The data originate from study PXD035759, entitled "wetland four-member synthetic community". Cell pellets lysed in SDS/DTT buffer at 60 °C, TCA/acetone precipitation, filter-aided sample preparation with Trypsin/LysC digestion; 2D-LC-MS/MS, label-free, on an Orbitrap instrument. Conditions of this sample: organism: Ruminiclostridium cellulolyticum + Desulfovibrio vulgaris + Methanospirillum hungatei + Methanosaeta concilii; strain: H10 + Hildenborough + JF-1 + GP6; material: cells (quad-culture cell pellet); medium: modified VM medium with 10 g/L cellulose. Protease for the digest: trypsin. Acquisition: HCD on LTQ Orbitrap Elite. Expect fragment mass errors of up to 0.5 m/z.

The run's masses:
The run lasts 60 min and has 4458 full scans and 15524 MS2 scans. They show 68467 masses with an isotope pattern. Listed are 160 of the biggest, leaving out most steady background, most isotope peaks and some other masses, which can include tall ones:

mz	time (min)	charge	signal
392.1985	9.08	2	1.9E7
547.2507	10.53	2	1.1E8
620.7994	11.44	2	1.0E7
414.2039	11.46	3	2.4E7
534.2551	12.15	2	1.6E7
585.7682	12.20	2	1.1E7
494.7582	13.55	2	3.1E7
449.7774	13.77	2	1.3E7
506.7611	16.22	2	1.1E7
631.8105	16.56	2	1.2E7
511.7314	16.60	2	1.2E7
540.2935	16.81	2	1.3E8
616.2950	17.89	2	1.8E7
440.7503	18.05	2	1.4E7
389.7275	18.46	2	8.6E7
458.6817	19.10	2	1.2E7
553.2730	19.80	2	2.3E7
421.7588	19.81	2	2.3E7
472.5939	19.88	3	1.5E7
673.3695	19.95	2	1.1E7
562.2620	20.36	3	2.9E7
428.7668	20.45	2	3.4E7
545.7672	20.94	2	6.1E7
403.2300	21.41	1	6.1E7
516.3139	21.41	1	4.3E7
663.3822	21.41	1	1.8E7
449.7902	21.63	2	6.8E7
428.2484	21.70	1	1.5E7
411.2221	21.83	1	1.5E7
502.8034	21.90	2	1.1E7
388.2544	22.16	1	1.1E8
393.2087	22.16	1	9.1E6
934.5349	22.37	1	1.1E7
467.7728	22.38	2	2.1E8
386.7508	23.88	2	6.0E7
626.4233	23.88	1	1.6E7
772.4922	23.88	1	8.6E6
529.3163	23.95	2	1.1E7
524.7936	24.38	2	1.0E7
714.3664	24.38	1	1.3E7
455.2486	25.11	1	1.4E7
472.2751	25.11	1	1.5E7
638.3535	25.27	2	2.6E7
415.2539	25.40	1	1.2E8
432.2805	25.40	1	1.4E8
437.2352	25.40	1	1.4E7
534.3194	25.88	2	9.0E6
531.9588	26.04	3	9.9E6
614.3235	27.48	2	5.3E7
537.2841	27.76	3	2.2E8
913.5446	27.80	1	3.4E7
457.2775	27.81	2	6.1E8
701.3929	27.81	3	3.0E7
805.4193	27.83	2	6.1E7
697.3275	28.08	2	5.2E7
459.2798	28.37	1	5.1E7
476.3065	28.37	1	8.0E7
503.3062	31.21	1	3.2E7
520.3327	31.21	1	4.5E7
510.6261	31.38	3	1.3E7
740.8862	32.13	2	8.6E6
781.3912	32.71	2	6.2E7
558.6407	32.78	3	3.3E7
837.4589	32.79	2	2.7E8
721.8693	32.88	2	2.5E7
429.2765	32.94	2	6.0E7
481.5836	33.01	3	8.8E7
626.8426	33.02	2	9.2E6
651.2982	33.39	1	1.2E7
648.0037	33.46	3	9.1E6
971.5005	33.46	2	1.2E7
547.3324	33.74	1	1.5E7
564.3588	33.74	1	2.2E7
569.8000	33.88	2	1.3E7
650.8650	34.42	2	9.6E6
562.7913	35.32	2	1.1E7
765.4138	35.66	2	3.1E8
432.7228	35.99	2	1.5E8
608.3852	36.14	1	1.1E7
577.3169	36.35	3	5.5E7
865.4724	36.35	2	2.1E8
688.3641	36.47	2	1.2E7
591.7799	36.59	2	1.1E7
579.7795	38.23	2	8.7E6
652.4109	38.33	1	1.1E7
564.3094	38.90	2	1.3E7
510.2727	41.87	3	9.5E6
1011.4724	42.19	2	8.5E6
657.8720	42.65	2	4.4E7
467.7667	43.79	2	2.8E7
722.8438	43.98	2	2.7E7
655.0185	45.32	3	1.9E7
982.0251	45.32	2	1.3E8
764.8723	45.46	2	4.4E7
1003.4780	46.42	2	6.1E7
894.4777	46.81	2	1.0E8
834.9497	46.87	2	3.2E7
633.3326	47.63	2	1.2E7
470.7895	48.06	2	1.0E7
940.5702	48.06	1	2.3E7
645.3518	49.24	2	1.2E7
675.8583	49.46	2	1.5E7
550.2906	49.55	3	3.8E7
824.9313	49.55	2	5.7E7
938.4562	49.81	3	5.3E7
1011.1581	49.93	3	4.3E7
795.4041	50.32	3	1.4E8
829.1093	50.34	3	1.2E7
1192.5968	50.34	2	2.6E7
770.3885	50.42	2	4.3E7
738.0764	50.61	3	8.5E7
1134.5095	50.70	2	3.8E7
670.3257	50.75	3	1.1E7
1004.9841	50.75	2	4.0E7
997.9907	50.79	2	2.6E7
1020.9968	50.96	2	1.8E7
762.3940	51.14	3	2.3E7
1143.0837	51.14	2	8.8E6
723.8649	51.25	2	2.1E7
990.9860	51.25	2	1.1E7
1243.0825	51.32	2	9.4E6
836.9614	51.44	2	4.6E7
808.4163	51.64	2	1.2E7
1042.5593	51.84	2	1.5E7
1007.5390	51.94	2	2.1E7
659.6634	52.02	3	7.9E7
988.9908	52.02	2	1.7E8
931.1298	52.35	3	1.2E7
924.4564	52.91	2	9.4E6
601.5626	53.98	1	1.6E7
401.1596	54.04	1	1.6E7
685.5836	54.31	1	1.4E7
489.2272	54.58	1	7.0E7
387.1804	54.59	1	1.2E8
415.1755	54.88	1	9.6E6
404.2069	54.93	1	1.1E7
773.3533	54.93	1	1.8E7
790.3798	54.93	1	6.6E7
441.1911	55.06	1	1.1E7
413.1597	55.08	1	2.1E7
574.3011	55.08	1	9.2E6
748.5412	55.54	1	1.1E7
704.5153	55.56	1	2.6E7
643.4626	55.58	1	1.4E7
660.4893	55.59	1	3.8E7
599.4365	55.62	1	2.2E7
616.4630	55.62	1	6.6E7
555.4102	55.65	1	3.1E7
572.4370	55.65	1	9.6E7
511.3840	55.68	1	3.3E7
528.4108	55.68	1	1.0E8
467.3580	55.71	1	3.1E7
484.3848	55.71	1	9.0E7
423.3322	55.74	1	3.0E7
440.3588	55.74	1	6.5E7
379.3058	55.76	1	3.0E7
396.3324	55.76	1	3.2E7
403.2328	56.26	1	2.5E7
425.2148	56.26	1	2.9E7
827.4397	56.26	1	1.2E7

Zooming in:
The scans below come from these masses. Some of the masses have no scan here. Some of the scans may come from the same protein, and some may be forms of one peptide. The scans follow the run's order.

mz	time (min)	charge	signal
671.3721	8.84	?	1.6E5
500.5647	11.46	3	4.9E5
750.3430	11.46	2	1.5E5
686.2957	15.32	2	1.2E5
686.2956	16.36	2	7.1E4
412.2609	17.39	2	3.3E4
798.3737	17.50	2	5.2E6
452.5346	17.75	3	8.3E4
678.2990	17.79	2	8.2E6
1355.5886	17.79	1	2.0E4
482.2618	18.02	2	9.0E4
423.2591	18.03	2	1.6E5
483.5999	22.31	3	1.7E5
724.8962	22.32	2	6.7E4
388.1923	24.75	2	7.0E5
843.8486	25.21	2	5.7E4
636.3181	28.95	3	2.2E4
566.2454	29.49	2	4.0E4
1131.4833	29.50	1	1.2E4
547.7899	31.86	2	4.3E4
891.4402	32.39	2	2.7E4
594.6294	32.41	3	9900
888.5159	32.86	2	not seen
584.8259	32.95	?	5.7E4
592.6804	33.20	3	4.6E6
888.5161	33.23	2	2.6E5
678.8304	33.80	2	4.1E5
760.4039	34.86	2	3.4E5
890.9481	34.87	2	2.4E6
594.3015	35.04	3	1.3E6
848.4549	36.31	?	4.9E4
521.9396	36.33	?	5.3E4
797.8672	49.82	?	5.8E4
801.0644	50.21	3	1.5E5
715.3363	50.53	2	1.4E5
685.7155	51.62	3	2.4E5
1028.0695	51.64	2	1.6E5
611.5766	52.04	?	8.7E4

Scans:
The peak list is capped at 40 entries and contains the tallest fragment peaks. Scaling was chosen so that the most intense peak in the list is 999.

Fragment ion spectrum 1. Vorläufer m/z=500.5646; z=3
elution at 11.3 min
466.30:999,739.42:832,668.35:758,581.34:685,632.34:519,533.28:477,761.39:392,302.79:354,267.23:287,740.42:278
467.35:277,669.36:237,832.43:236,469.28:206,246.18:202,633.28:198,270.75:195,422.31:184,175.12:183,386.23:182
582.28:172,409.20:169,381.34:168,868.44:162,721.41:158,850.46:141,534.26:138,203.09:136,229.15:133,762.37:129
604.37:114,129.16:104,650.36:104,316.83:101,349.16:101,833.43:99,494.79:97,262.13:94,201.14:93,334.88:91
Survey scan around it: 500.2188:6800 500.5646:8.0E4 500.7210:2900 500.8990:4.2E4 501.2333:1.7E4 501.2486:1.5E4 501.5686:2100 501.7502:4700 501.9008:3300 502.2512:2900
Identified fragments:
- 175.12: y1
- 229.15: y2-NH3
- 246.18: y2
- 267.23: b4^2
- 316.83: b5^2
- 334.88: y6^2
- 381.34: b6^2
- 386.23: b3
- 409.20: y3
- 466.30: y4
- 467.35: y4 isotope
- 494.79: p-H2O^3
- 533.28: b4
- 534.26: b4 isotope
- 581.34: y5
- 582.28: y5 isotope
- 604.37: a5
- 632.34: b5
- 633.28: b5 isotope
- 650.36: y6-H2O
- 668.35: y6
- 669.36: y6 isotope
- 721.41: y7-H2O
- 739.42: y7
- 740.42: y7 isotope
- 761.39: b6
- 762.37: b6 isotope
- 832.43: b7
- 833.43: b7 isotope
- 850.46: y8-H2O
- 868.44: y8
Plausible peptides: {"KEQM[Oxidation]VEASDGYAR": 0.99}
From: Large ribosomal subunit protein bL9 (rplI, B8I4B5)

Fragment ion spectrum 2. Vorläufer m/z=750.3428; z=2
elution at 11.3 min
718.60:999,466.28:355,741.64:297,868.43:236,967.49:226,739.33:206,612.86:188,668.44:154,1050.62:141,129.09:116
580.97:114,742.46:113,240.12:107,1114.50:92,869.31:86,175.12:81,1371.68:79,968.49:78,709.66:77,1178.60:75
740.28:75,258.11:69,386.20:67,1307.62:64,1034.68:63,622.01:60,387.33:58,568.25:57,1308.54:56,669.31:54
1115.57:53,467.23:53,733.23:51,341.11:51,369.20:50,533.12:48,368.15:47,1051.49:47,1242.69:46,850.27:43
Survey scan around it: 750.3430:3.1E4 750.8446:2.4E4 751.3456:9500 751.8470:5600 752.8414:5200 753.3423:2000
Same neutral mass as scan 1, in a different charge state and at about the same time. Recurring here: that scan's b3, b4, y1, y4, y6, y7 and y8.
Identified fragments:
- 175.12: y1
- 240.12: b2-H2O
- 258.11: b2
- 368.15: b3-H2O
- 369.20: b3-NH3
- 386.20: b3
- 466.28: y4
- 467.23: y4 isotope
- 533.12: b4
- 612.86: y11-H2O^2
- 622.01: y11^2
- 668.44: y6
- 669.31: y6 isotope
- 739.33: y7
- 740.28: y7 isotope
- 741.64: p-H2O^2
- 850.27: y8-H2O
- 868.43: y8
- 869.31: y8 isotope
- 967.49: y9
- 968.49: y9 isotope
- 1114.50: y10
- 1115.57: y10 isotope
- 1242.69: y11
- 1307.62: b12-H2O
- 1371.68: y12
Plausible peptides: {"KEQM[Oxidation]VEASDGYAR": 0.99}
From: Large ribosomal subunit protein bL9 (rplI, B8I4B5)

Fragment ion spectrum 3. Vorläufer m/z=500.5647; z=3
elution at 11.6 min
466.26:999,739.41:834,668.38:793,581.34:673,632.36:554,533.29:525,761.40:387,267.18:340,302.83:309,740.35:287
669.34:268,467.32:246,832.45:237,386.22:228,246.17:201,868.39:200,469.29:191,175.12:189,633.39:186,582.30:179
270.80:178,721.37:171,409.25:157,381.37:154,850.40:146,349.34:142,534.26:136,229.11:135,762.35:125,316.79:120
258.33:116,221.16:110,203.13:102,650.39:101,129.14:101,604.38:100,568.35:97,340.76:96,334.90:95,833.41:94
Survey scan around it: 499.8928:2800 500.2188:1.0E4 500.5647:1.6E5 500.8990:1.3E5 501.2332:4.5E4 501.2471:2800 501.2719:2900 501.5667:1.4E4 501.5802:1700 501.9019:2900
The same precursor as scan 1 and at about the same time. The peaks in common include that scan's y2, y3, y4, y5, y6, y6^2, y7 and y8.
Identified fragments:
- 175.12: y1
- 246.17: y2
- 258.33: b2 or b4-H2O^2
- 267.18: b4^2
- 316.79: b5^2
- 334.90: y6^2
- 381.37: b6^2
- 386.22: b3
- 409.25: y3
- 466.26: y4
- 467.32: y4 isotope
- 533.29: b4
- 534.26: b4 isotope
- 581.34: y5
- 582.30: y5 isotope
- 604.38: a5
- 632.36: b5
- 633.39: b5 isotope
- 668.38: y6
- 669.34: y6 isotope
- 721.37: y7-H2O
- 739.41: y7
- 740.35: y7 isotope
- 761.40: b6
- 762.35: b6 isotope
- 832.45: b7
- 833.41: b7 isotope
- 850.40: y8-H2O
- 868.39: y8
Plausible peptides: {"KEQM[Oxidation]VEASDGYAR": 0.99}
From: Large ribosomal subunit protein bL9 (rplI, B8I4B5)

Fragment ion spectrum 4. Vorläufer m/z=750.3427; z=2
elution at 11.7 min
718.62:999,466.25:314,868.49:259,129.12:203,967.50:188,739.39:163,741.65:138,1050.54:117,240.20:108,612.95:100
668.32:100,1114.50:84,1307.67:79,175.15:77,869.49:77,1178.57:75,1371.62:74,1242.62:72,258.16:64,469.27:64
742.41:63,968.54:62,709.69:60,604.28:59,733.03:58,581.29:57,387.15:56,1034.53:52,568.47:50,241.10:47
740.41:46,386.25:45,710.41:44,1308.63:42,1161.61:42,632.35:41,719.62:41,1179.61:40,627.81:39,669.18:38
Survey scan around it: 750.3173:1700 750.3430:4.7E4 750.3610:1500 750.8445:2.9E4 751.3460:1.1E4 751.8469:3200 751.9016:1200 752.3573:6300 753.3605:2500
Same precursor as scan 2 and at about the same time. The peaks in common include that scan's y4, y6, y7, y8, y9, y10, y11 and y12.
Identified fragments:
- 175.15: y1
- 240.20: b2-H2O
- 258.16: b2
- 386.25: b3
- 466.25: y4
- 581.29: y5
- 604.28: a5
- 612.95: y11-H2O^2
- 627.81: b11^2
- 632.35: b5
- 668.32: y6
- 669.18: y6 isotope
- 739.39: y7
- 740.41: y7 isotope
- 741.65: p-H2O^2
- 868.49: y8
- 869.49: y8 isotope
- 967.50: y9
- 968.54: y9 isotope
- 1034.53: b9
- 1114.50: y10
- 1242.62: y11
- 1307.67: b12-H2O
- 1371.62: y12
Plausible peptides: {"KEQM[Oxidation]VEASDGYAR": 0.99}
From: Large ribosomal subunit protein bL9 (rplI, B8I4B5)

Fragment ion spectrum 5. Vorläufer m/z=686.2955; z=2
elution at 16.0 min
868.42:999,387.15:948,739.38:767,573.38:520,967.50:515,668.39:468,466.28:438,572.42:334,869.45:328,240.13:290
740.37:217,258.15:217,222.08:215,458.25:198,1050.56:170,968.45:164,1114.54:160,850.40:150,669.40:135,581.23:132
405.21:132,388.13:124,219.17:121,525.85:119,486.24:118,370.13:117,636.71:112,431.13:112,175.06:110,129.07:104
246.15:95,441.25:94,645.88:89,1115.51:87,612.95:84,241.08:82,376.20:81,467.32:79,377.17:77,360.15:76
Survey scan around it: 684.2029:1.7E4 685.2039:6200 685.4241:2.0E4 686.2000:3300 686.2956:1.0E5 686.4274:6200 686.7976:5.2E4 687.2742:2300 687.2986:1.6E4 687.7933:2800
Against scan 4, the neutral mass is about 128.09 Da lighter. The peaks in common include that scan's y1, y4, y5, y6, y7, y8, y9 and y10. Shifted by that mass: that scan's b3 to 258.15 (b2 here).
Identified fragments:
- 175.06: y1
- 240.13: b2-H2O
- 246.15: y2
- 258.15: b2
- 370.13: y7^2
- 387.15: b3-H2O
- 405.21: b3
- 466.28: y4
- 467.32: y4 isotope
- 486.24: b4-H2O
- 581.23: y5
- 612.95: y11-H2O^2
- 668.39: y6
- 669.40: y6 isotope
- 739.38: y7
- 740.37: y7 isotope
- 850.40: y8-H2O
- 868.42: y8
- 869.45: y8 isotope
- 967.50: y9
- 968.45: y9 isotope
- 1114.54: y10
- 1115.51: y10 isotope
Plausible peptides: {"EQM[Oxidation]VEASDGYAR": 0.99}
From: Large ribosomal subunit protein bL9 (rplI, B8I4B5)

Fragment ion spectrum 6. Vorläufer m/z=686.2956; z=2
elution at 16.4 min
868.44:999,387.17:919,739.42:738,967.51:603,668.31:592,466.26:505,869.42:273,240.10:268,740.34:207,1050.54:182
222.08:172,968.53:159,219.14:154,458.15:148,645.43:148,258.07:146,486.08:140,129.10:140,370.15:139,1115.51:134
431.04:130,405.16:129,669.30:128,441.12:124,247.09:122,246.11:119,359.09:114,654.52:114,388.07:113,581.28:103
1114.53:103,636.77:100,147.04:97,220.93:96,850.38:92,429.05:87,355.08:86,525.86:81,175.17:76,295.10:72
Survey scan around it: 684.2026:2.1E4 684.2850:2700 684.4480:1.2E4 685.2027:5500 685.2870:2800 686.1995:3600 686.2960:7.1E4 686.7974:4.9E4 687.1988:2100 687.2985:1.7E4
Same precursor as scan 5 and at about the same time. Shared peaks include that scan's y4, y5, y6, y7, y7^2, y8, y9 and y10.
Identified fragments:
- 175.17: y1
- 240.10: b2-H2O
- 246.11: y2
- 258.07: b2
- 370.15: y7^2
- 387.17: b3-H2O
- 405.16: b3
- 466.26: y4
- 581.28: y5
- 668.31: y6
- 669.30: y6 isotope
- 739.42: y7
- 740.34: y7 isotope
- 850.38: y8-H2O
- 868.44: y8
- 869.42: y8 isotope
- 967.51: y9
- 968.53: y9 isotope
- 1114.53: y10
Plausible peptides: {"EQM[Oxidation]VEASDGYAR": 0.99}
From: Large ribosomal subunit protein bL9 (rplI, B8I4B5)

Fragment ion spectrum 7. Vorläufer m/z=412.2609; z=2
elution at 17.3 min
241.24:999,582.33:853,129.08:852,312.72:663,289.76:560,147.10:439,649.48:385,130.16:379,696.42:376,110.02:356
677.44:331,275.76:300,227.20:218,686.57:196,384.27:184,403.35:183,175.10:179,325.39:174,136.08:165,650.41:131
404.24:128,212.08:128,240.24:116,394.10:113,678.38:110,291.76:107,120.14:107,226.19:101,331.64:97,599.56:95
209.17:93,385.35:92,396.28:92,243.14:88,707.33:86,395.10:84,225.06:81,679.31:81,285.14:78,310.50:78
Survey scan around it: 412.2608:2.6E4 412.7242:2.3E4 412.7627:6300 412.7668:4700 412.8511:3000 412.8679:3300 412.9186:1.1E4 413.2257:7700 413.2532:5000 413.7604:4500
Identified fragments:
- 175.10: y1
- 225.06: b2-NH3
- 243.14: y5^2
- 291.76: y6^2
- 325.39: b7^2
- 396.28: b4
- 403.35: p-H2O^2
- 582.33: y6
- 649.48: b7
- 650.41: b7 isotope
Plausible peptides: {"KIPGVGPR": 0.98}
From: DNA-directed DNA polymerase (dph2, F4BZE8, Methanothrix soehngenii)

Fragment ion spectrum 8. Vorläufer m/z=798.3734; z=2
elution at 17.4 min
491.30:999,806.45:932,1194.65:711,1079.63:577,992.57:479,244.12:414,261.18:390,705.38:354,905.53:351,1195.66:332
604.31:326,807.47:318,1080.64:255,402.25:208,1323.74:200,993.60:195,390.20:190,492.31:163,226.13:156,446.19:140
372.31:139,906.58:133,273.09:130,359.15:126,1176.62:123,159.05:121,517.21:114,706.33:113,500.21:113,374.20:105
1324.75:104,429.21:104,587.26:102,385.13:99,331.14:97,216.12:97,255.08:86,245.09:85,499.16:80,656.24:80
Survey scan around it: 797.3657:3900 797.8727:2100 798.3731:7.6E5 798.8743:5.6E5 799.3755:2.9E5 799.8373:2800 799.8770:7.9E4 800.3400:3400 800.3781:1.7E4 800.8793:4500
Identified fragments: no ion series assigned
Plausible peptides: no confident match

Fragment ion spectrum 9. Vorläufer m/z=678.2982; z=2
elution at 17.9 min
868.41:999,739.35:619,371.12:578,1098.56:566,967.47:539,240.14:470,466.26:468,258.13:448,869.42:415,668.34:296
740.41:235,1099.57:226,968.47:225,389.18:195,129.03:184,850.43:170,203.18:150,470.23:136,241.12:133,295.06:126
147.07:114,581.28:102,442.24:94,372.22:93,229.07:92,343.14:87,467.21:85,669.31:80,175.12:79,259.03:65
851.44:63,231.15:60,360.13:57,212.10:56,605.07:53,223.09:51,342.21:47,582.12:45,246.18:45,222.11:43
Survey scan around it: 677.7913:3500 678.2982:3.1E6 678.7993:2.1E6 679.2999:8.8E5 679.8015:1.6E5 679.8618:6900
Compared with scan 5, the neutral mass is about 15.99 Da lighter. Shared peaks include scan 5's y1, y2, y4, y5, y6, y7, y8 and y9. Shifted by that mass: scan 5's b3 to 389.18, y10 to 1098.56.
Identified fragments:
- 175.12: y1
- 229.07: y2-NH3
- 240.14: b2-H2O
- 246.18: y2
- 258.13: b2
- 371.12: b3-H2O
- 389.18: b3
- 466.26: y4
- 467.21: y4 isotope
- 470.23: b4-H2O
- 581.28: y5
- 582.12: y5 isotope
- 668.34: y6
- 739.35: y7
- 740.41: y7 isotope
- 850.43: y8-H2O
- 868.41: y8
- 869.42: y8 isotope
- 967.47: y9
- 968.47: y9 isotope
- 1098.56: y10
- 1099.57: y10 isotope
Plausible peptides: {"EQMVEASDGYAR": 0.99}
From: Large ribosomal subunit protein bL9 (rplI, B8I4B5)

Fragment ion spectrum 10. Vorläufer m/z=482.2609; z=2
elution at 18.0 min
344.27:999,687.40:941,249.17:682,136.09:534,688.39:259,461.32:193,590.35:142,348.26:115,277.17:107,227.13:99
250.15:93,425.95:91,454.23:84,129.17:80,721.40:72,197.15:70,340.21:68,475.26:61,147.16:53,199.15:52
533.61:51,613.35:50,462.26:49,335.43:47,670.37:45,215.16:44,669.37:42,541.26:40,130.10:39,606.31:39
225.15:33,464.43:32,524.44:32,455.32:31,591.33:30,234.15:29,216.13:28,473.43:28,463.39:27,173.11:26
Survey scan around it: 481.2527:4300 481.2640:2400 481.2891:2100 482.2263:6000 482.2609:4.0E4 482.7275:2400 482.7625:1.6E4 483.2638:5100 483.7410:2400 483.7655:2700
Identified fragments:
- 129.17: y1-H2O
- 136.09: immonium Y
- 147.16: y1
- 234.15: y2
- 249.17: a2
- 277.17: b2
- 344.27: y6^2
- 348.26: y3
- 425.95: y7^2
- 461.32: y4
- 462.26: y4 isotope
- 473.43: p-H2O^2
- 475.26: a4
- 590.35: y5
- 591.33: y5 isotope
- 669.37: y6-H2O
- 670.37: y6-NH3
- 687.40: y6
- 688.39: y6 isotope
Plausible peptides: {"LYPEINSK": 0.99}
From: Large ribosomal subunit protein bL9 (rplI, B8I4B5)

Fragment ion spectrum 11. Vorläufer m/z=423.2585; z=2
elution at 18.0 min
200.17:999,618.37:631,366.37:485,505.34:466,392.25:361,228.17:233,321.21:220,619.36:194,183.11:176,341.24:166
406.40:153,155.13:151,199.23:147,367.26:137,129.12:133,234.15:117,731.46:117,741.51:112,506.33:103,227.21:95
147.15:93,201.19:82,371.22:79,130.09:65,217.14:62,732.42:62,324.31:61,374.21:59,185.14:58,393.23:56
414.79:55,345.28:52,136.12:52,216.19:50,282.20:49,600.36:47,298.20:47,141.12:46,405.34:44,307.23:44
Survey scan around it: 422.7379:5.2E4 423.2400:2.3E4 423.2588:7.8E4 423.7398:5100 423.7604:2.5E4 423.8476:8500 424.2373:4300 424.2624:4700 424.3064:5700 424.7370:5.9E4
Identified fragments:
- 129.12: y1-H2O
- 147.15: y1
- 200.17: a2
- 216.19: y2-H2O
- 217.14: y2-NH3
- 228.17: b2
- 234.15: y2
- 321.21: y3
- 324.31: b3-NH3
- 341.24: b3
- 366.37: y7^2
- 374.21: y4-H2O
- 392.25: y4
- 393.23: y4 isotope
- 505.34: y5
- 506.33: y5 isotope
- 600.36: y6-H2O
- 618.37: y6
- 619.36: y6 isotope
- 731.46: y7
- 732.42: y7 isotope
Plausible peptides: {"NLLIASSK": 0.99}
From: N-acetylglucosaminyldiphosphoundecaprenol N-acetyl-beta-D-mannosaminyltransferase (Ccel_2921, B8I8B5)

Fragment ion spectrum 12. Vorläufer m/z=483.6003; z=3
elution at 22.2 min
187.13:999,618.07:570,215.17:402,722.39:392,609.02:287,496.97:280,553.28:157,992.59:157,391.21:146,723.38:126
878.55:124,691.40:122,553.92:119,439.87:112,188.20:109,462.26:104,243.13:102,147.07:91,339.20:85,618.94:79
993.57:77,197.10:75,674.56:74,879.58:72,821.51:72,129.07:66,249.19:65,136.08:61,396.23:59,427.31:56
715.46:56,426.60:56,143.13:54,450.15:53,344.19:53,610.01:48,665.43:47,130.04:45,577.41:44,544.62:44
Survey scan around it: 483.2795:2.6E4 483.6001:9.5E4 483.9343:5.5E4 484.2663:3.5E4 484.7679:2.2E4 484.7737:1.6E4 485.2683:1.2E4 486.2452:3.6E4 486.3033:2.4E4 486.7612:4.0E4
Identified fragments:
- 136.08: immonium Y
- 147.07: y1
- 187.13: a2
- 197.10: b2-H2O
- 215.17: b2
- 344.19: b3
- 439.87: y8^2
- 496.97: y9^2
- 553.28: y10^2 or b5-H2O
- 609.02: y11-H2O^2
- 618.07: y11^2
- 665.43: y5
- 674.56: y12^2
- 722.39: y6
- 723.38: y6 isotope
- 821.51: y7
- 878.55: y8
- 879.58: y8 isotope
- 992.59: y9
- 993.57: y9 isotope
Plausible peptides: {"TLEINGVGYRAQK": 0.99}
From: Large ribosomal subunit protein uL6 (rplF, B8I7Z4)

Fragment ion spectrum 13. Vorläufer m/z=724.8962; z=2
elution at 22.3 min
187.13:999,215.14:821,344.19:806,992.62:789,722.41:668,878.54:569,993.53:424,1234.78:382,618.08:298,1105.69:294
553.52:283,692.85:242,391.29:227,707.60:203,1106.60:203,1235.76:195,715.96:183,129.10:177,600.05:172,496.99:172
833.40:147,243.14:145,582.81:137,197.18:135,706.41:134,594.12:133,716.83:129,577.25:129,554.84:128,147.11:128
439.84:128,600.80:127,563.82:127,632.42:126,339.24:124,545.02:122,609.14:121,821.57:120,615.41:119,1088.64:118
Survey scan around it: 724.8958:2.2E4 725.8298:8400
The same neutral mass as scan 12, in a different charge state and at about the same time. The peaks in common include scan 12's y1, y6, y7, y8, y8^2, y9, y9^2 and y11^2.
Identified fragments:
- 129.10: y1-H2O
- 147.11: y1
- 187.13: a2
- 197.18: b2-H2O
- 215.14: b2
- 344.19: b3
- 439.84: y8^2
- 496.99: y9^2
- 553.52: y10^2
- 618.08: y11^2
- 715.96: p-H2O^2
- 722.41: y6
- 821.57: y7
- 878.54: y8
- 992.62: y9
- 993.53: y9 isotope
- 1088.64: y10-NH3
- 1105.69: y10
- 1106.60: y10 isotope
- 1234.78: y11
- 1235.76: y11 isotope
Plausible peptides: {"TLEINGVGYRAQK": 0.99}
From: Large ribosomal subunit protein uL6 (rplF, B8I7Z4)

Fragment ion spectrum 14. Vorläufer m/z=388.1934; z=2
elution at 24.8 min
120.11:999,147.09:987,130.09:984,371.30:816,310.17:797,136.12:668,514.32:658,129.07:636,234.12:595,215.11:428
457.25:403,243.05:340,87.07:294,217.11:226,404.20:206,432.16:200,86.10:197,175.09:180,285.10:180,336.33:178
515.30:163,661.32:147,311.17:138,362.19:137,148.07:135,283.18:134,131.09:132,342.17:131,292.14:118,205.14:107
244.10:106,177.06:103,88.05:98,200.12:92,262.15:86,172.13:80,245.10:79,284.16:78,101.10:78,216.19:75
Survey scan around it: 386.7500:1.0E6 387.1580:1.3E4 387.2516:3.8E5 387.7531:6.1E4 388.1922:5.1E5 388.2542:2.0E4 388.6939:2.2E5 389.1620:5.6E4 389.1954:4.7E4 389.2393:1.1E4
Identified fragments: no ion series assigned
Plausible peptides: not identified

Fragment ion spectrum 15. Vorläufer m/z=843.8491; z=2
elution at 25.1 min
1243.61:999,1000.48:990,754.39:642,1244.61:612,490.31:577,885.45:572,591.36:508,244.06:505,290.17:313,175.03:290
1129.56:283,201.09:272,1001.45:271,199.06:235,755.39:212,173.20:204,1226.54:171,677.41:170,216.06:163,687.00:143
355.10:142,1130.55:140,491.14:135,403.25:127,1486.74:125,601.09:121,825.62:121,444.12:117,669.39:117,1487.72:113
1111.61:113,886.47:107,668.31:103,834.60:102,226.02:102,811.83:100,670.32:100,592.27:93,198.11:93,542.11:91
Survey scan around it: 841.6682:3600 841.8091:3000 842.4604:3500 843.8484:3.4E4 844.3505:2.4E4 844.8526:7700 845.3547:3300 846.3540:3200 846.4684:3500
Identified fragments:
- 173.20: a2
- 175.03: y1
- 201.09: b2
- 290.17: y2
- 403.25: y3
- 444.12: b4
- 490.31: y4
- 491.14: y4 isotope
- 591.36: y5
- 592.27: y5 isotope
- 669.39: b6-H2O
- 677.41: y11-H2O^2
- 754.39: y6
- 755.39: y6 isotope
- 885.45: y7
- 886.47: y7 isotope
- 1000.48: y8
- 1001.45: y8 isotope
- 1129.56: y9
- 1130.55: y9 isotope
- 1226.54: y10-NH3
- 1243.61: y10
- 1244.61: y10 isotope
- 1486.74: y12
- 1487.72: y12 isotope
Plausible peptides: {"AEDQNEDMYTSIDR": 0.99}
From: Ribosome hibernation promoting factor (hpf, B8I5T8)

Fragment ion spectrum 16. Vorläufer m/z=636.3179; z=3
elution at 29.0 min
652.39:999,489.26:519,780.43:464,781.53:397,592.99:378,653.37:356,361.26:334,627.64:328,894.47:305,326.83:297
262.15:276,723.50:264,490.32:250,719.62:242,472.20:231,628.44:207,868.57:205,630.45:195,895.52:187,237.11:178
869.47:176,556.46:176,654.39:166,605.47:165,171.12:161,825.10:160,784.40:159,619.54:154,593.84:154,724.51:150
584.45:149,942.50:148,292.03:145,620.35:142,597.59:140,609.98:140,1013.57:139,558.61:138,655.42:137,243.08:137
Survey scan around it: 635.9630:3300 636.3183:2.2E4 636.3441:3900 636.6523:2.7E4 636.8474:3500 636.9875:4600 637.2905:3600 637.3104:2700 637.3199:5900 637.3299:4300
Identified fragments:
- 171.12: b2
- 262.15: y2
- 326.83: y5^2
- 361.26: y3
- 472.20: b9^2 or y4-NH3
- 489.26: y4
- 556.46: b5
- 592.99: b12^2
- 619.54: b13-H2O^2
- 630.45: p-H2O^3
- 652.39: y5
- 653.37: y5 isotope
- 723.50: y6
- 724.51: y6 isotope
- 780.43: y7
- 784.40: b7
- 894.47: y8
- 895.52: y8 isotope
- 942.50: b9
- 1013.57: b10
Plausible peptides: {"LGFTHVEGTANGAYQVSR": 0.99}
From: Putative PAS/PAC sensor protein (Ccel_2300, B8I4Y3)

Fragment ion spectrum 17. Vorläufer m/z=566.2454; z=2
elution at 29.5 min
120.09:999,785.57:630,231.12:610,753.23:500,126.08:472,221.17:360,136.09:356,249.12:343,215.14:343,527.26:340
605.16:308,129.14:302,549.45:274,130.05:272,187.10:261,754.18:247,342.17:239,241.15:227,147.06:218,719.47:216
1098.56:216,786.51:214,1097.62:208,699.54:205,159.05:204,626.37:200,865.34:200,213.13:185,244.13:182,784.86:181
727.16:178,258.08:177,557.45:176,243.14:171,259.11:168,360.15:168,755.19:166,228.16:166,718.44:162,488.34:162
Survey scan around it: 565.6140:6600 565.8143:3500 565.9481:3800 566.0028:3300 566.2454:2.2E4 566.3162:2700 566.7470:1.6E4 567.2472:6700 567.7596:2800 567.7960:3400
Identified fragments:
- 136.09: immonium Y
- 221.17: a2
- 231.12: b2-H2O
- 249.12: y2 or b2
- 360.15: y3-H2O
- 527.26: b4
- 557.45: p-H2O^2
- 605.16: y5
- 626.37: b5
- 865.34: b7-H2O or y7-H2O
Plausible peptides: {"FTYDVQEET": 0.99}
From: Ribosome hibernation promoting factor (hpf, B8I5T8)

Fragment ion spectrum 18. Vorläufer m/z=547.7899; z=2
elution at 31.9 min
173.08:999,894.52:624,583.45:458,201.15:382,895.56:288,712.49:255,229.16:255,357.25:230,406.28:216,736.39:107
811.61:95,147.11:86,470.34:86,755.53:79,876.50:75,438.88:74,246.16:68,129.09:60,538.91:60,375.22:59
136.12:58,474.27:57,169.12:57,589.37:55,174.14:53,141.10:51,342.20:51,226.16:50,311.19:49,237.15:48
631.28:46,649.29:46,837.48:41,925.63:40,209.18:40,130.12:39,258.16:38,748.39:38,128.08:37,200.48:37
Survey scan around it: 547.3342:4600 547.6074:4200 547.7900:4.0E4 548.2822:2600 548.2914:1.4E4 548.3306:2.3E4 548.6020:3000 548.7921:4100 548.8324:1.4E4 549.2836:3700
Identified fragments:
- 129.09: y1-H2O
- 147.11: y1
- 173.08: a2
- 201.15: b2
- 229.16: y2-NH3
- 246.16: y2
- 258.16: b3
- 342.20: b4-NH3
- 357.25: y3-H2O
- 375.22: y3
- 474.27: y4
- 538.91: p-H2O^2
- 589.37: y5
- 736.39: y6
- 837.48: y7
- 876.50: y8-H2O
- 894.52: y8
- 895.56: y8 isotope
Plausible peptides: {"SIGTFDVEVK": 0.99}
From: Large ribosomal subunit protein bL9 (rplI, B8I4B5)

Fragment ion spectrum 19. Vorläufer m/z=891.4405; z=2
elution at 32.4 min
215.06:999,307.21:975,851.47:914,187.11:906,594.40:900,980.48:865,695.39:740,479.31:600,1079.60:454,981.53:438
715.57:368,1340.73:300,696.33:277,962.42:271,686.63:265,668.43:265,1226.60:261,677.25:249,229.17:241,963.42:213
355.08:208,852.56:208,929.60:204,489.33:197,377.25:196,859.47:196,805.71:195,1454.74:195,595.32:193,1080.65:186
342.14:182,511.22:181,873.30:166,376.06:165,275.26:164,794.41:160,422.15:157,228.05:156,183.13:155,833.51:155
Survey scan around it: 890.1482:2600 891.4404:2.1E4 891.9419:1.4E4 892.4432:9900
Identified fragments:
- 187.11: a2
- 215.06: b2
- 275.26: y2
- 422.15: y3
- 479.31: y4
- 594.40: y5
- 595.32: y5 isotope
- 695.39: y6
- 696.33: y6 isotope
- 794.41: y7
- 833.51: y8-H2O
- 851.47: y8
- 852.56: y8 isotope
- 962.42: y9-H2O
- 963.42: y9-H2O isotope
- 980.48: y9
- 981.53: y9 isotope
- 1079.60: y10
- 1080.65: y10 isotope
- 1226.60: y11
- 1340.73: y12
- 1454.74: y13
Plausible peptides: {"TLINNM[Oxidation]VEGVTN[Deamidated]GFQK": 0.99}
From: Large ribosomal subunit protein uL6 (rplF, B8I7Z4)

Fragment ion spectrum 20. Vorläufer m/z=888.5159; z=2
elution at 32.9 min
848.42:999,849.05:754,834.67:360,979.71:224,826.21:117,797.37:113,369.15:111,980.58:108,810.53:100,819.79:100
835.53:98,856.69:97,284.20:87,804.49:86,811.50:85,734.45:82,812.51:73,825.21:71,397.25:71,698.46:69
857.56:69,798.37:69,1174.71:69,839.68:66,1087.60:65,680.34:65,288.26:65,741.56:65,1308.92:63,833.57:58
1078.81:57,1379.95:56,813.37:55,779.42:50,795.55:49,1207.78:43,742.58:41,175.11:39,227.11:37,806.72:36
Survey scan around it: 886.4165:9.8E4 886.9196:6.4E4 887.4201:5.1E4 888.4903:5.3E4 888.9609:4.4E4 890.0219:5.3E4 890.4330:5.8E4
Identified fragments:
- 227.11: b2
- 284.20: b3
- 369.15: a4
- 397.25: b4
- 680.34: b7-H2O
- 698.46: b7
- 779.42: b8-H2O
- 797.37: b8
- 798.37: b8 isotope
- 979.71: y9
- 980.58: y9 isotope
- 1078.81: y10
- 1207.78: y11
- 1308.92: y12
- 1379.95: y13
Plausible peptides: {"PEGIATEVPAPNKIIVK": 0.99}
From: Large ribosomal subunit protein uL6 (rplF, B8I7Z4)

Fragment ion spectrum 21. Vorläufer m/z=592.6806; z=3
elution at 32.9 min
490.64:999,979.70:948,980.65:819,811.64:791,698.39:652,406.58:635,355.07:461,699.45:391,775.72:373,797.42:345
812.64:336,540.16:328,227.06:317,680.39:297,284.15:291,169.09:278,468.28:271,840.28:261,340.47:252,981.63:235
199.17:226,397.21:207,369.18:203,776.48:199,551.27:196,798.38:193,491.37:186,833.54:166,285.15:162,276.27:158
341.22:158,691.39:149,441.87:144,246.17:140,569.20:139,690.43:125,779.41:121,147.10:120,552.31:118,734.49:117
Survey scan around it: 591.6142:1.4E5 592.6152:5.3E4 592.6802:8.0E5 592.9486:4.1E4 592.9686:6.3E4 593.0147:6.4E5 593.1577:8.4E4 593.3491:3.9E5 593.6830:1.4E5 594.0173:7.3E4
Same neutral mass as scan 20, at another charge and at about the same time. The peaks in common include scan 20's b2, b3, b4, b7, b8 and y9.
Identified fragments:
- 147.10: y1
- 199.17: a2
- 227.06: b2
- 246.17: y2
- 284.15: b3
- 397.21: b4
- 406.58: y7^2
- 441.87: y8^2
- 468.28: b5
- 490.64: y9^2
- 540.16: y10^2
- 551.27: b6-H2O
- 569.20: b6
- 680.39: b7-H2O
- 690.43: y13^2
- 698.39: b7
- 699.45: b7 isotope
- 775.72: y15^2
- 779.41: b8-H2O
- 797.42: b8
- 798.38: b8 isotope
- 811.64: y7
- 812.64: y7 isotope
- 840.28: y16^2
- 979.70: y9
Plausible peptides: {"PEGIATEVPAPNKIIVK": 0.99}
From: Large ribosomal subunit protein uL6 (rplF, B8I7Z4)

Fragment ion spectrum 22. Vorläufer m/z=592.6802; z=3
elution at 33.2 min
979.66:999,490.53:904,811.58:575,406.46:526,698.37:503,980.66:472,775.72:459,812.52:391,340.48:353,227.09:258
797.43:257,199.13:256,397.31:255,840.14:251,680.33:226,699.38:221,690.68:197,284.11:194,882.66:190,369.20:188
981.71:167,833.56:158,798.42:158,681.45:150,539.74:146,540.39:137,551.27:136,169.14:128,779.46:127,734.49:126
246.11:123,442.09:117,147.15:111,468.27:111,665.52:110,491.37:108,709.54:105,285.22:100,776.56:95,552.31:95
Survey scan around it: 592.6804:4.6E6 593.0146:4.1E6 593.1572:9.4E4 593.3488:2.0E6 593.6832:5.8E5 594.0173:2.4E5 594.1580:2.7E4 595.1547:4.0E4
The same precursor as scan 21 and at about the same time. Recurring here: scan 21's y7^2, y8^2, y9, y9^2, y10^2, y13^2, y15^2 and y16^2.
Identified fragments:
- 147.15: y1
- 199.13: a2
- 227.09: b2
- 246.11: y2
- 284.11: b3
- 369.20: a4
- 397.31: b4
- 406.46: y7^2
- 442.09: y8^2
- 468.27: b5
- 490.53: y9^2
- 539.74: y10^2
- 551.27: b6-H2O
- 680.33: b7-H2O
- 690.68: y13^2
- 698.37: b7
- 699.38: b7 isotope
- 709.54: b14^2
- 775.72: y15^2
- 779.46: b8-H2O
- 797.43: b8
- 798.42: b8 isotope
- 811.58: y7
- 840.14: y16^2
- 882.66: y8
- 979.66: y9
- 980.66: y9 isotope
Plausible peptides: {"PEGIATEVPAPNKIIVK": 0.99}
From: Large ribosomal subunit protein uL6 (rplF, B8I7Z4)

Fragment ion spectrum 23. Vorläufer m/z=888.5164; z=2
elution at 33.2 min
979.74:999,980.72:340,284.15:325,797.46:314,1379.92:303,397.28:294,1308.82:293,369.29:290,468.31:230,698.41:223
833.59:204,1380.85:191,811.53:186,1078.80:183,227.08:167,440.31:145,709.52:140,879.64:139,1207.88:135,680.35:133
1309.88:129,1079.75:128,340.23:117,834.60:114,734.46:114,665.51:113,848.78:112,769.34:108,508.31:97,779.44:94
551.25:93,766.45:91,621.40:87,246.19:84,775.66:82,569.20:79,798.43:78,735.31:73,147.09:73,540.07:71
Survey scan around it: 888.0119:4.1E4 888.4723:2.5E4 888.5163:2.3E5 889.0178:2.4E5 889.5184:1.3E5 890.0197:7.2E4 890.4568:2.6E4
Same neutral mass as scan 22, at another charge and at about the same time. Shared peaks include scan 22's b8, b14^2, y1, y2, y7, y9, y10^2 and y15^2.
Identified fragments:
- 147.09: y1
- 227.08: b2
- 246.19: y2
- 284.15: b3
- 369.29: a4
- 397.28: b4
- 440.31: a5
- 468.31: b5
- 540.07: y10^2
- 551.25: b6-H2O
- 569.20: b6
- 680.35: b7-H2O
- 698.41: b7
- 709.52: b14^2
- 775.66: y15^2
- 779.44: b8-H2O
- 797.46: b8
- 798.43: b8 isotope
- 811.53: y7
- 879.64: p-H2O^2
- 979.74: y9
- 980.72: y9 isotope
- 1078.80: y10
- 1079.75: y10 isotope
- 1207.88: y11
- 1308.82: y12
- 1309.88: y12 isotope
- 1379.92: y13
- 1380.85: y13 isotope
Plausible peptides: {"PEGIATEVPAPNKIIVK": 0.99}
From: Large ribosomal subunit protein uL6 (rplF, B8I7Z4)

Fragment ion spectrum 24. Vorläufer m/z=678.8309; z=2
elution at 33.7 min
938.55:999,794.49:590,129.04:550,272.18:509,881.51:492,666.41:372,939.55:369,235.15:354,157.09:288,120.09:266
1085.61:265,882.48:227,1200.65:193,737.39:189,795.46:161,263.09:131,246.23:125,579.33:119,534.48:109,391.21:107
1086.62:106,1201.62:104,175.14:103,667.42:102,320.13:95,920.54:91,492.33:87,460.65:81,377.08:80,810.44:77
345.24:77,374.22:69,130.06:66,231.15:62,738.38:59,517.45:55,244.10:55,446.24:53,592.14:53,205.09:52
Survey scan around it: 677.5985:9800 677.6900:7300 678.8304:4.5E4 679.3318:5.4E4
Identified fragments:
- 120.09: immonium F
- 129.04: a2
- 157.09: b2
- 175.14: y1
- 244.10: a3
- 246.23: y2
- 272.18: b3
- 345.24: y3
- 391.21: a4
- 492.33: y4
- 534.48: y11-H2O^2
- 579.33: y5
- 666.41: y6
- 667.42: y6 isotope
- 737.39: y7
- 738.38: y7 isotope
- 794.49: y8
- 795.46: y8 isotope
- 881.51: y9
- 882.48: y9 isotope
- 920.54: y10-H2O
- 938.55: y10
- 939.55: y10 isotope
- 1085.61: y11
- 1086.62: y11 isotope
- 1200.65: y12
- 1201.62: y12 isotope
Plausible peptides: {"GVDFGSGASSFVAR": 0.99}
From: cellulase (Ccel_1235, B8I0L6)

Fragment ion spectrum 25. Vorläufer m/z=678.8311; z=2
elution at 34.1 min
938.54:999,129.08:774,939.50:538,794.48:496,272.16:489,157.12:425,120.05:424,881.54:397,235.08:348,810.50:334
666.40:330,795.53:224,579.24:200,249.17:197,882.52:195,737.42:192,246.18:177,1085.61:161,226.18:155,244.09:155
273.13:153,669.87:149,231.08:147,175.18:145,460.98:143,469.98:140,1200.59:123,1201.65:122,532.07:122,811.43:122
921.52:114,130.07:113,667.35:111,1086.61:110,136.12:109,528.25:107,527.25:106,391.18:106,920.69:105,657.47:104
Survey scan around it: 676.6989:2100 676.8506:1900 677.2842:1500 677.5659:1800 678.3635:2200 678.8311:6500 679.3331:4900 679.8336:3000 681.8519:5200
Same precursor as scan 24 and at about the same time. Recurring here: scan 24's y5, y6, y7, y8, y9, y10, y11 and y12.
Identified fragments:
- 120.05: immonium F
- 129.08: a2
- 157.12: b2
- 175.18: y1
- 244.09: a3
- 246.18: y2
- 272.16: b3
- 391.18: a4
- 460.98: y10-H2O^2
- 469.98: y10^2
- 579.24: y5
- 666.40: y6
- 667.35: y6 isotope
- 669.87: p-H2O^2
- 737.42: y7
- 794.48: y8
- 795.53: y8 isotope
- 881.54: y9
- 882.52: y9 isotope
- 921.52: y10-NH3
- 938.54: y10
- 939.50: y10 isotope
- 1085.61: y11
- 1086.61: y11 isotope
- 1200.59: y12
Plausible peptides: {"GVDFGSGASSFVAR": 0.99}
From: cellulase (Ccel_1235, B8I0L6)

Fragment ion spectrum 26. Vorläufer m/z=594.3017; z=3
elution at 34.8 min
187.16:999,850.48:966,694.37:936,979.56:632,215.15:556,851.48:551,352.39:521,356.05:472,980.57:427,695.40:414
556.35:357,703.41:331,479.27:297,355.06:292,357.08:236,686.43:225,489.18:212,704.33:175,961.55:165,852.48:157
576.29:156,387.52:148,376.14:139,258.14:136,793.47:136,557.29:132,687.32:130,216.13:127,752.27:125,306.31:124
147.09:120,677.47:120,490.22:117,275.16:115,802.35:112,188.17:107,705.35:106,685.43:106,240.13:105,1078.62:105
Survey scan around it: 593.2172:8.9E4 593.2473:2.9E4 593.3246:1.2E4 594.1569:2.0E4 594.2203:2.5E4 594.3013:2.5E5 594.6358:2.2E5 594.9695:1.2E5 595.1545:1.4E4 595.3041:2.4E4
Relative to scan 19, the neutral mass is about 0.98 Da lighter. Shared peaks include scan 19's b2, y2 and y4.
Identified fragments:
- 147.09: y1
- 187.16: a2
- 215.15: b2
- 240.13: y4^2
- 258.14: y2-NH3
- 275.16: y2
- 352.39: b6^2
- 479.27: y4
- 556.35: b5
- 557.29: b5 isotope
- 576.29: y5-NH3
- 685.43: b6-H2O
- 686.43: b6-NH3
- 687.32: b6-NH3 isotope
- 694.37: y6
- 695.40: y6 isotope
- 703.41: b6
- 704.33: b6 isotope
- 793.47: y7
- 802.35: b7
- 850.48: y8
- 851.48: y8 isotope
- 961.55: y9-H2O
- 979.56: y9
- 980.57: y9 isotope
- 1078.62: y10
Plausible peptides: {"TLINNM[Oxidation]VEGVTNGFQK": 0.99}
From: Large ribosomal subunit protein uL6 (rplF, B8I7Z4)

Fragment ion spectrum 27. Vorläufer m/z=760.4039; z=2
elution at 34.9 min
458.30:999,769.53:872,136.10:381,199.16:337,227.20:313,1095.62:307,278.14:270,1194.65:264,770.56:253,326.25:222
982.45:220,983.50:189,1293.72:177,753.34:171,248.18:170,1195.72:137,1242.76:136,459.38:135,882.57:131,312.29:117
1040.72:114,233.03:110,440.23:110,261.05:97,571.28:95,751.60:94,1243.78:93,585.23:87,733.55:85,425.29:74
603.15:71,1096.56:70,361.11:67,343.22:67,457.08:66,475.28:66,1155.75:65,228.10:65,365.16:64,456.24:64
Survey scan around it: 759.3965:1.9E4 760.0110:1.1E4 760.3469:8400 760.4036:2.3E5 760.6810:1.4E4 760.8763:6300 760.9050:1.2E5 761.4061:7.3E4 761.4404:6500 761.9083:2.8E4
Identified fragments:
- 248.18: y2
- 261.05: b2-NH3
- 278.14: b2
- 343.22: y3-H2O
- 361.11: y3
- 365.16: b3
- 440.23: y4-H2O
- 458.30: y4
- 459.38: y4 isotope
- 571.28: y5
- 751.60: p-H2O^2
- 769.53: y7
- 770.56: y7 isotope
- 882.57: y8
- 1040.72: y10
- 1155.75: y11
- 1242.76: y12
- 1243.78: y12 isotope
Plausible peptides: {"YNSDGTIPTIPITK": 0.99}
From: cellulase (Ccel_1235, B8I0L6)

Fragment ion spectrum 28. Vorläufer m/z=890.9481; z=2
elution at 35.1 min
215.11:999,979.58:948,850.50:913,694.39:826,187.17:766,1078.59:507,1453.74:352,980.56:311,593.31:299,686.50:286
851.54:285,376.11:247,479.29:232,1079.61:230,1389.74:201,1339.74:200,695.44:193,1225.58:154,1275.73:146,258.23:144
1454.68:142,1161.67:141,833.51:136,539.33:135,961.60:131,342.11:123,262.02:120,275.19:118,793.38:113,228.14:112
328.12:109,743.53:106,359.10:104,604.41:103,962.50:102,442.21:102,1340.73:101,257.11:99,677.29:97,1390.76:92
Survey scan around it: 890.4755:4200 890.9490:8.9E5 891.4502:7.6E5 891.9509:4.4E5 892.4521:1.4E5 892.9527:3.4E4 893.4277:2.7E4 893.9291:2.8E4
Same neutral mass as scan 26, in a different charge state and at about the same time. Shared peaks include scan 26's b2, y2, y4, y6, y7, y8, y9 and y10.
Identified fragments:
- 187.17: a2
- 215.11: b2
- 257.11: y2-H2O
- 258.23: y2-NH3
- 275.19: y2
- 328.12: b3
- 442.21: b4
- 479.29: y4
- 539.33: b5-NH3
- 593.31: y5
- 604.41: y11-H2O^2
- 677.29: y6-NH3
- 686.50: b6-NH3
- 694.39: y6
- 695.44: y6 isotope
- 793.38: y7
- 833.51: y8-NH3
- 850.50: y8
- 851.54: y8 isotope
- 961.60: y9-H2O
- 979.58: y9
- 980.56: y9 isotope
- 1078.59: y10
- 1079.61: y10 isotope
- 1225.58: y11
- 1339.74: y12
- 1340.73: y12 isotope
- 1453.74: y13
- 1454.68: y13 isotope
Plausible peptides: {"TLINNM[Oxidation]VEGVTNGFQK": 0.99}
From: Large ribosomal subunit protein uL6 (rplF, B8I7Z4)

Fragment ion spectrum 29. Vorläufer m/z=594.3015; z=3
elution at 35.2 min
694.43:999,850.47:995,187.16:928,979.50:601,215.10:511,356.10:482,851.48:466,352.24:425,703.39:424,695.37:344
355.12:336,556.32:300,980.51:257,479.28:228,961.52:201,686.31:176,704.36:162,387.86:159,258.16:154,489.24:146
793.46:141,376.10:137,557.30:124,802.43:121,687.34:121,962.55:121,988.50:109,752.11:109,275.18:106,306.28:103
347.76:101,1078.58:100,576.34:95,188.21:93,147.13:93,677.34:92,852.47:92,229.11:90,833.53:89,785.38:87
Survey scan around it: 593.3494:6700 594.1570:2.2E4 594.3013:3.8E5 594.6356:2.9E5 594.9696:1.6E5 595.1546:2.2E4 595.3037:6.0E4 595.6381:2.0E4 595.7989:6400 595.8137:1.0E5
The same precursor as scan 26 and at about the same time. The peaks in common include that scan's y1, y2, y4, y6, y7, y8, y9 and y10.
Identified fragments:
- 147.13: y1
- 187.16: a2
- 215.10: b2
- 258.16: y2-NH3
- 275.18: y2
- 347.76: y6^2
- 352.24: b6^2
- 479.28: y4
- 556.32: b5
- 557.30: b5 isotope
- 576.34: y5-NH3
- 677.34: y6-NH3
- 686.31: b6-NH3
- 694.43: y6
- 695.37: y6 isotope
- 703.39: b6
- 704.36: b6 isotope
- 785.38: b7-NH3
- 793.46: y7
- 802.43: b7
- 850.47: y8
- 851.48: y8 isotope
- 961.52: y9-H2O
- 962.55: y9-H2O isotope
- 979.50: y9
- 980.51: y9 isotope
- 988.50: b9
- 1078.58: y10
Plausible peptides: {"TLINNM[Oxidation]VEGVTNGFQK": 0.99}
From: Large ribosomal subunit protein uL6 (rplF, B8I7Z4)

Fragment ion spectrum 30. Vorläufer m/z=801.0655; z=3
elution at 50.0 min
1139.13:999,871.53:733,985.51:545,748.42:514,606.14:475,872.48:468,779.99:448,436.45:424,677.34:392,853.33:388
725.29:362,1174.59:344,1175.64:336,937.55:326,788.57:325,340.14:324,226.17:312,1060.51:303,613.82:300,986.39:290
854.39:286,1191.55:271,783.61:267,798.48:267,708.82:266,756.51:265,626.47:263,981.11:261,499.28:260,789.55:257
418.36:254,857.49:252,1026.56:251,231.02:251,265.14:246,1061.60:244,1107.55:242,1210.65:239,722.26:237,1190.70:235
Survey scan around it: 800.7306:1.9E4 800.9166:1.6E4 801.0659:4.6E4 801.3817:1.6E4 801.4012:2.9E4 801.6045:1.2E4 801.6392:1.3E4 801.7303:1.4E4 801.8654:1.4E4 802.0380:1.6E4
Identified fragments: no ion series assigned
Plausible peptides: none found

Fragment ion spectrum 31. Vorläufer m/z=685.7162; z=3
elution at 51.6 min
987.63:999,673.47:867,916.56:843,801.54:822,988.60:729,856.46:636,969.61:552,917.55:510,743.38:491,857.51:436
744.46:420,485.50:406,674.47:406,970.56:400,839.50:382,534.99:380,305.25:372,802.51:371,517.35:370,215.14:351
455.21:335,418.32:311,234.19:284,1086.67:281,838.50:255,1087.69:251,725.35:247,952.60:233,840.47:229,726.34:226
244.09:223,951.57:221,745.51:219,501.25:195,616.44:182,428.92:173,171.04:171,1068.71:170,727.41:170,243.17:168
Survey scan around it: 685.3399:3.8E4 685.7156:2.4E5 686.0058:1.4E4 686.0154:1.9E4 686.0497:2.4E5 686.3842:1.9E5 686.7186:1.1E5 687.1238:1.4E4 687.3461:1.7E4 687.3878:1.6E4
Identified fragments:
- 215.14: a2
- 234.19: y2
- 243.17: b2
- 305.25: y3
- 418.32: y4
- 428.92: b8^2
- 485.50: b9^2 or y11-H2O^2
- 517.35: y5
- 534.99: b10^2
- 616.44: y6
- 673.47: y7
- 674.47: y7 isotope
- 725.35: b7-H2O
- 743.38: b7
- 744.46: y8
- 745.51: y8 isotope
- 801.54: y9
- 802.51: y9 isotope
- 838.50: b8-H2O
- 839.50: b8-NH3
- 840.47: b8-NH3 isotope
- 856.46: b8
- 857.51: b8 isotope
- 916.56: y10
- 917.55: y10 isotope
- 951.57: b9-H2O
- 952.60: b9-NH3
- 969.61: b9
- 970.56: b9 isotope
- 987.63: y11
- 988.60: y11 isotope
- 1068.71: b10
- 1086.67: y12
Plausible peptides: {"EILNSADILVADGAGVVLASK": 0.99}
From: N-acetylglucosaminyldiphosphoundecaprenol N-acetyl-beta-D-mannosaminyltransferase (Ccel_2921, B8I8B5)

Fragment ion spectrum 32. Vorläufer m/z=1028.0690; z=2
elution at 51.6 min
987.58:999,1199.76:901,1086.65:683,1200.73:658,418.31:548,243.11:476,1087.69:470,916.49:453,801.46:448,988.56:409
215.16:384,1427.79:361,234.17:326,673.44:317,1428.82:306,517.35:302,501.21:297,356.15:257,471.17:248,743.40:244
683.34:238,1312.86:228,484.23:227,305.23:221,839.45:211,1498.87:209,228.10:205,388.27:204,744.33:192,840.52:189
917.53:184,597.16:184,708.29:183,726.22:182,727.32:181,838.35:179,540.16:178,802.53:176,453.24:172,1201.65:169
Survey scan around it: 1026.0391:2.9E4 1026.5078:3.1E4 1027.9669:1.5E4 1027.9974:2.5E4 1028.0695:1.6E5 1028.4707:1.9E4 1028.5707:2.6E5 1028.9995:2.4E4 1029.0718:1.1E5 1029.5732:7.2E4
Same neutral mass as scan 31, at another charge and at about the same time. Recurring here: scan 31's y3, y4, y5, y7, y9, y10, y11 and y12.
Identified fragments:
- 215.16: a2
- 234.17: y2
- 243.11: b2
- 305.23: y3
- 356.15: b3
- 418.31: y4
- 453.24: b4-NH3
- 517.35: y5
- 540.16: b5-NH3
- 673.44: y7
- 726.22: b7-NH3
- 743.40: b7
- 801.46: y9
- 802.53: y9 isotope
- 838.35: b8-H2O
- 839.45: b8-NH3
- 916.49: y10
- 917.53: y10 isotope
- 987.58: y11
- 988.56: y11 isotope
- 1086.65: y12
- 1087.69: y12 isotope
- 1199.76: y13
- 1200.73: y13 isotope
- 1312.86: y14
- 1427.79: y15
- 1428.82: y15 isotope
- 1498.87: y16
Plausible peptides: {"EILNSADILVADGAGVVLASK": 0.99}
From: N-acetylglucosaminyldiphosphoundecaprenol N-acetyl-beta-D-mannosaminyltransferase (Ccel_2921, B8I8B5)

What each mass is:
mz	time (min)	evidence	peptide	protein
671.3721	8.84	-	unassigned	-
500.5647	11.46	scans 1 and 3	KEQM[Oxidation]VEASDGYAR	rplI
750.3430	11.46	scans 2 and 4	KEQM[Oxidation]VEASDGYAR	rplI
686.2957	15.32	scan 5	EQM[Oxidation]VEASDGYAR	rplI
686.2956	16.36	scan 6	EQM[Oxidation]VEASDGYAR	rplI
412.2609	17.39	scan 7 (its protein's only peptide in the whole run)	KIPGVGPR	dph2 (rests on one peptide)
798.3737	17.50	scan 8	unassigned	-
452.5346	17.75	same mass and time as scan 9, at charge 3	EQMVEASDGYAR	rplI
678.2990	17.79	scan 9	EQMVEASDGYAR	rplI
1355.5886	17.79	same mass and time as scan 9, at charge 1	EQMVEASDGYAR	rplI
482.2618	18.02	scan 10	LYPEINSK	rplI
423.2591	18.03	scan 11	NLLIASSK	N-acetylglucosaminyldiphosphoundecaprenol N-acetyl-beta-D-mannosaminyltransferase (B8I8B5)
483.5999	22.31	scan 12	TLEINGVGYRAQK	rplF
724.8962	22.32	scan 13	TLEINGVGYRAQK	rplF
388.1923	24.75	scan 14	unassigned	-
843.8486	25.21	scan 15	AEDQNEDMYTSIDR	hpf
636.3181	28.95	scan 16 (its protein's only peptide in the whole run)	LGFTHVEGTANGAYQVSR	Putative PAS/PAC sensor protein (B8I4Y3) (rests on one peptide)
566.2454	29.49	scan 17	FTYDVQEET	hpf
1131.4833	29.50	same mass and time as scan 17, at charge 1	FTYDVQEET	hpf
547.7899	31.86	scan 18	SIGTFDVEVK	rplI
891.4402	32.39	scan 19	TLINNM[Oxidation]VEGVTN[Deamidated]GFQK	rplF
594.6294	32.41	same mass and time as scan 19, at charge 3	TLINNM[Oxidation]VEGVTN[Deamidated]GFQK	rplF
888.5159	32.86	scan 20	PEGIATEVPAPNKIIVK	rplF
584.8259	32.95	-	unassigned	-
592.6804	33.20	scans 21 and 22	PEGIATEVPAPNKIIVK	rplF
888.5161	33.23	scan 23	PEGIATEVPAPNKIIVK	rplF
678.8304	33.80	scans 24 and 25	GVDFGSGASSFVAR	cellulase (B8I0L6)
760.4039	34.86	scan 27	YNSDGTIPTIPITK	cellulase (B8I0L6)
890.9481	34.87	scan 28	TLINNM[Oxidation]VEGVTNGFQK	rplF
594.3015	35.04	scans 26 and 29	TLINNM[Oxidation]VEGVTNGFQK	rplF
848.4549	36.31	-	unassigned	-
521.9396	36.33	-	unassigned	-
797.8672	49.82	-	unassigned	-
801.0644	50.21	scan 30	unassigned	-
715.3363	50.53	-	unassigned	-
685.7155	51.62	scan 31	EILNSADILVADGAGVVLASK	N-acetylglucosaminyldiphosphoundecaprenol N-acetyl-beta-D-mannosaminyltransferase (B8I8B5)
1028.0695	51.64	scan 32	EILNSADILVADGAGVVLASK	N-acetylglucosaminyldiphosphoundecaprenol N-acetyl-beta-D-mannosaminyltransferase (B8I8B5)
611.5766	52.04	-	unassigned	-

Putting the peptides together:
- Scans 1, 2, 3, 4, 5, 6, 9, 10 and 18: 4 peptides of Large ribosomal subunit protein bL9 (rplI, B8I4B5). These scans cover residues 15-27 and 123-140 of its 148 residues.
- Scans 11, 31 and 32: 2 peptides of N-acetylglucosaminyldiphosphoundecaprenol N-acetyl-beta-D-mannosaminyltransferase (Ccel_2921, B8I8B5). These scans cover residues 55-75 and 93-100 of its 247 residues.
- Scans 12, 13, 19, 20, 21, 22, 23, 26, 28 and 29: 3 peptides of Large ribosomal subunit protein uL6 (rplF, B8I7Z4). These scans cover residues 71-99 and 119-135 of its 183 residues.
- Scans 15 and 17: 2 peptides of Ribosome hibernation promoting factor (hpf, B8I5T8). These scans cover residues 63-76 and 108-116 of its 176 residues.
- Scans 24, 25 and 27: 2 peptides of cellulase (Ccel_1235, B8I0L6). These scans cover residues 291-304 and 355-368 of its 509 residues.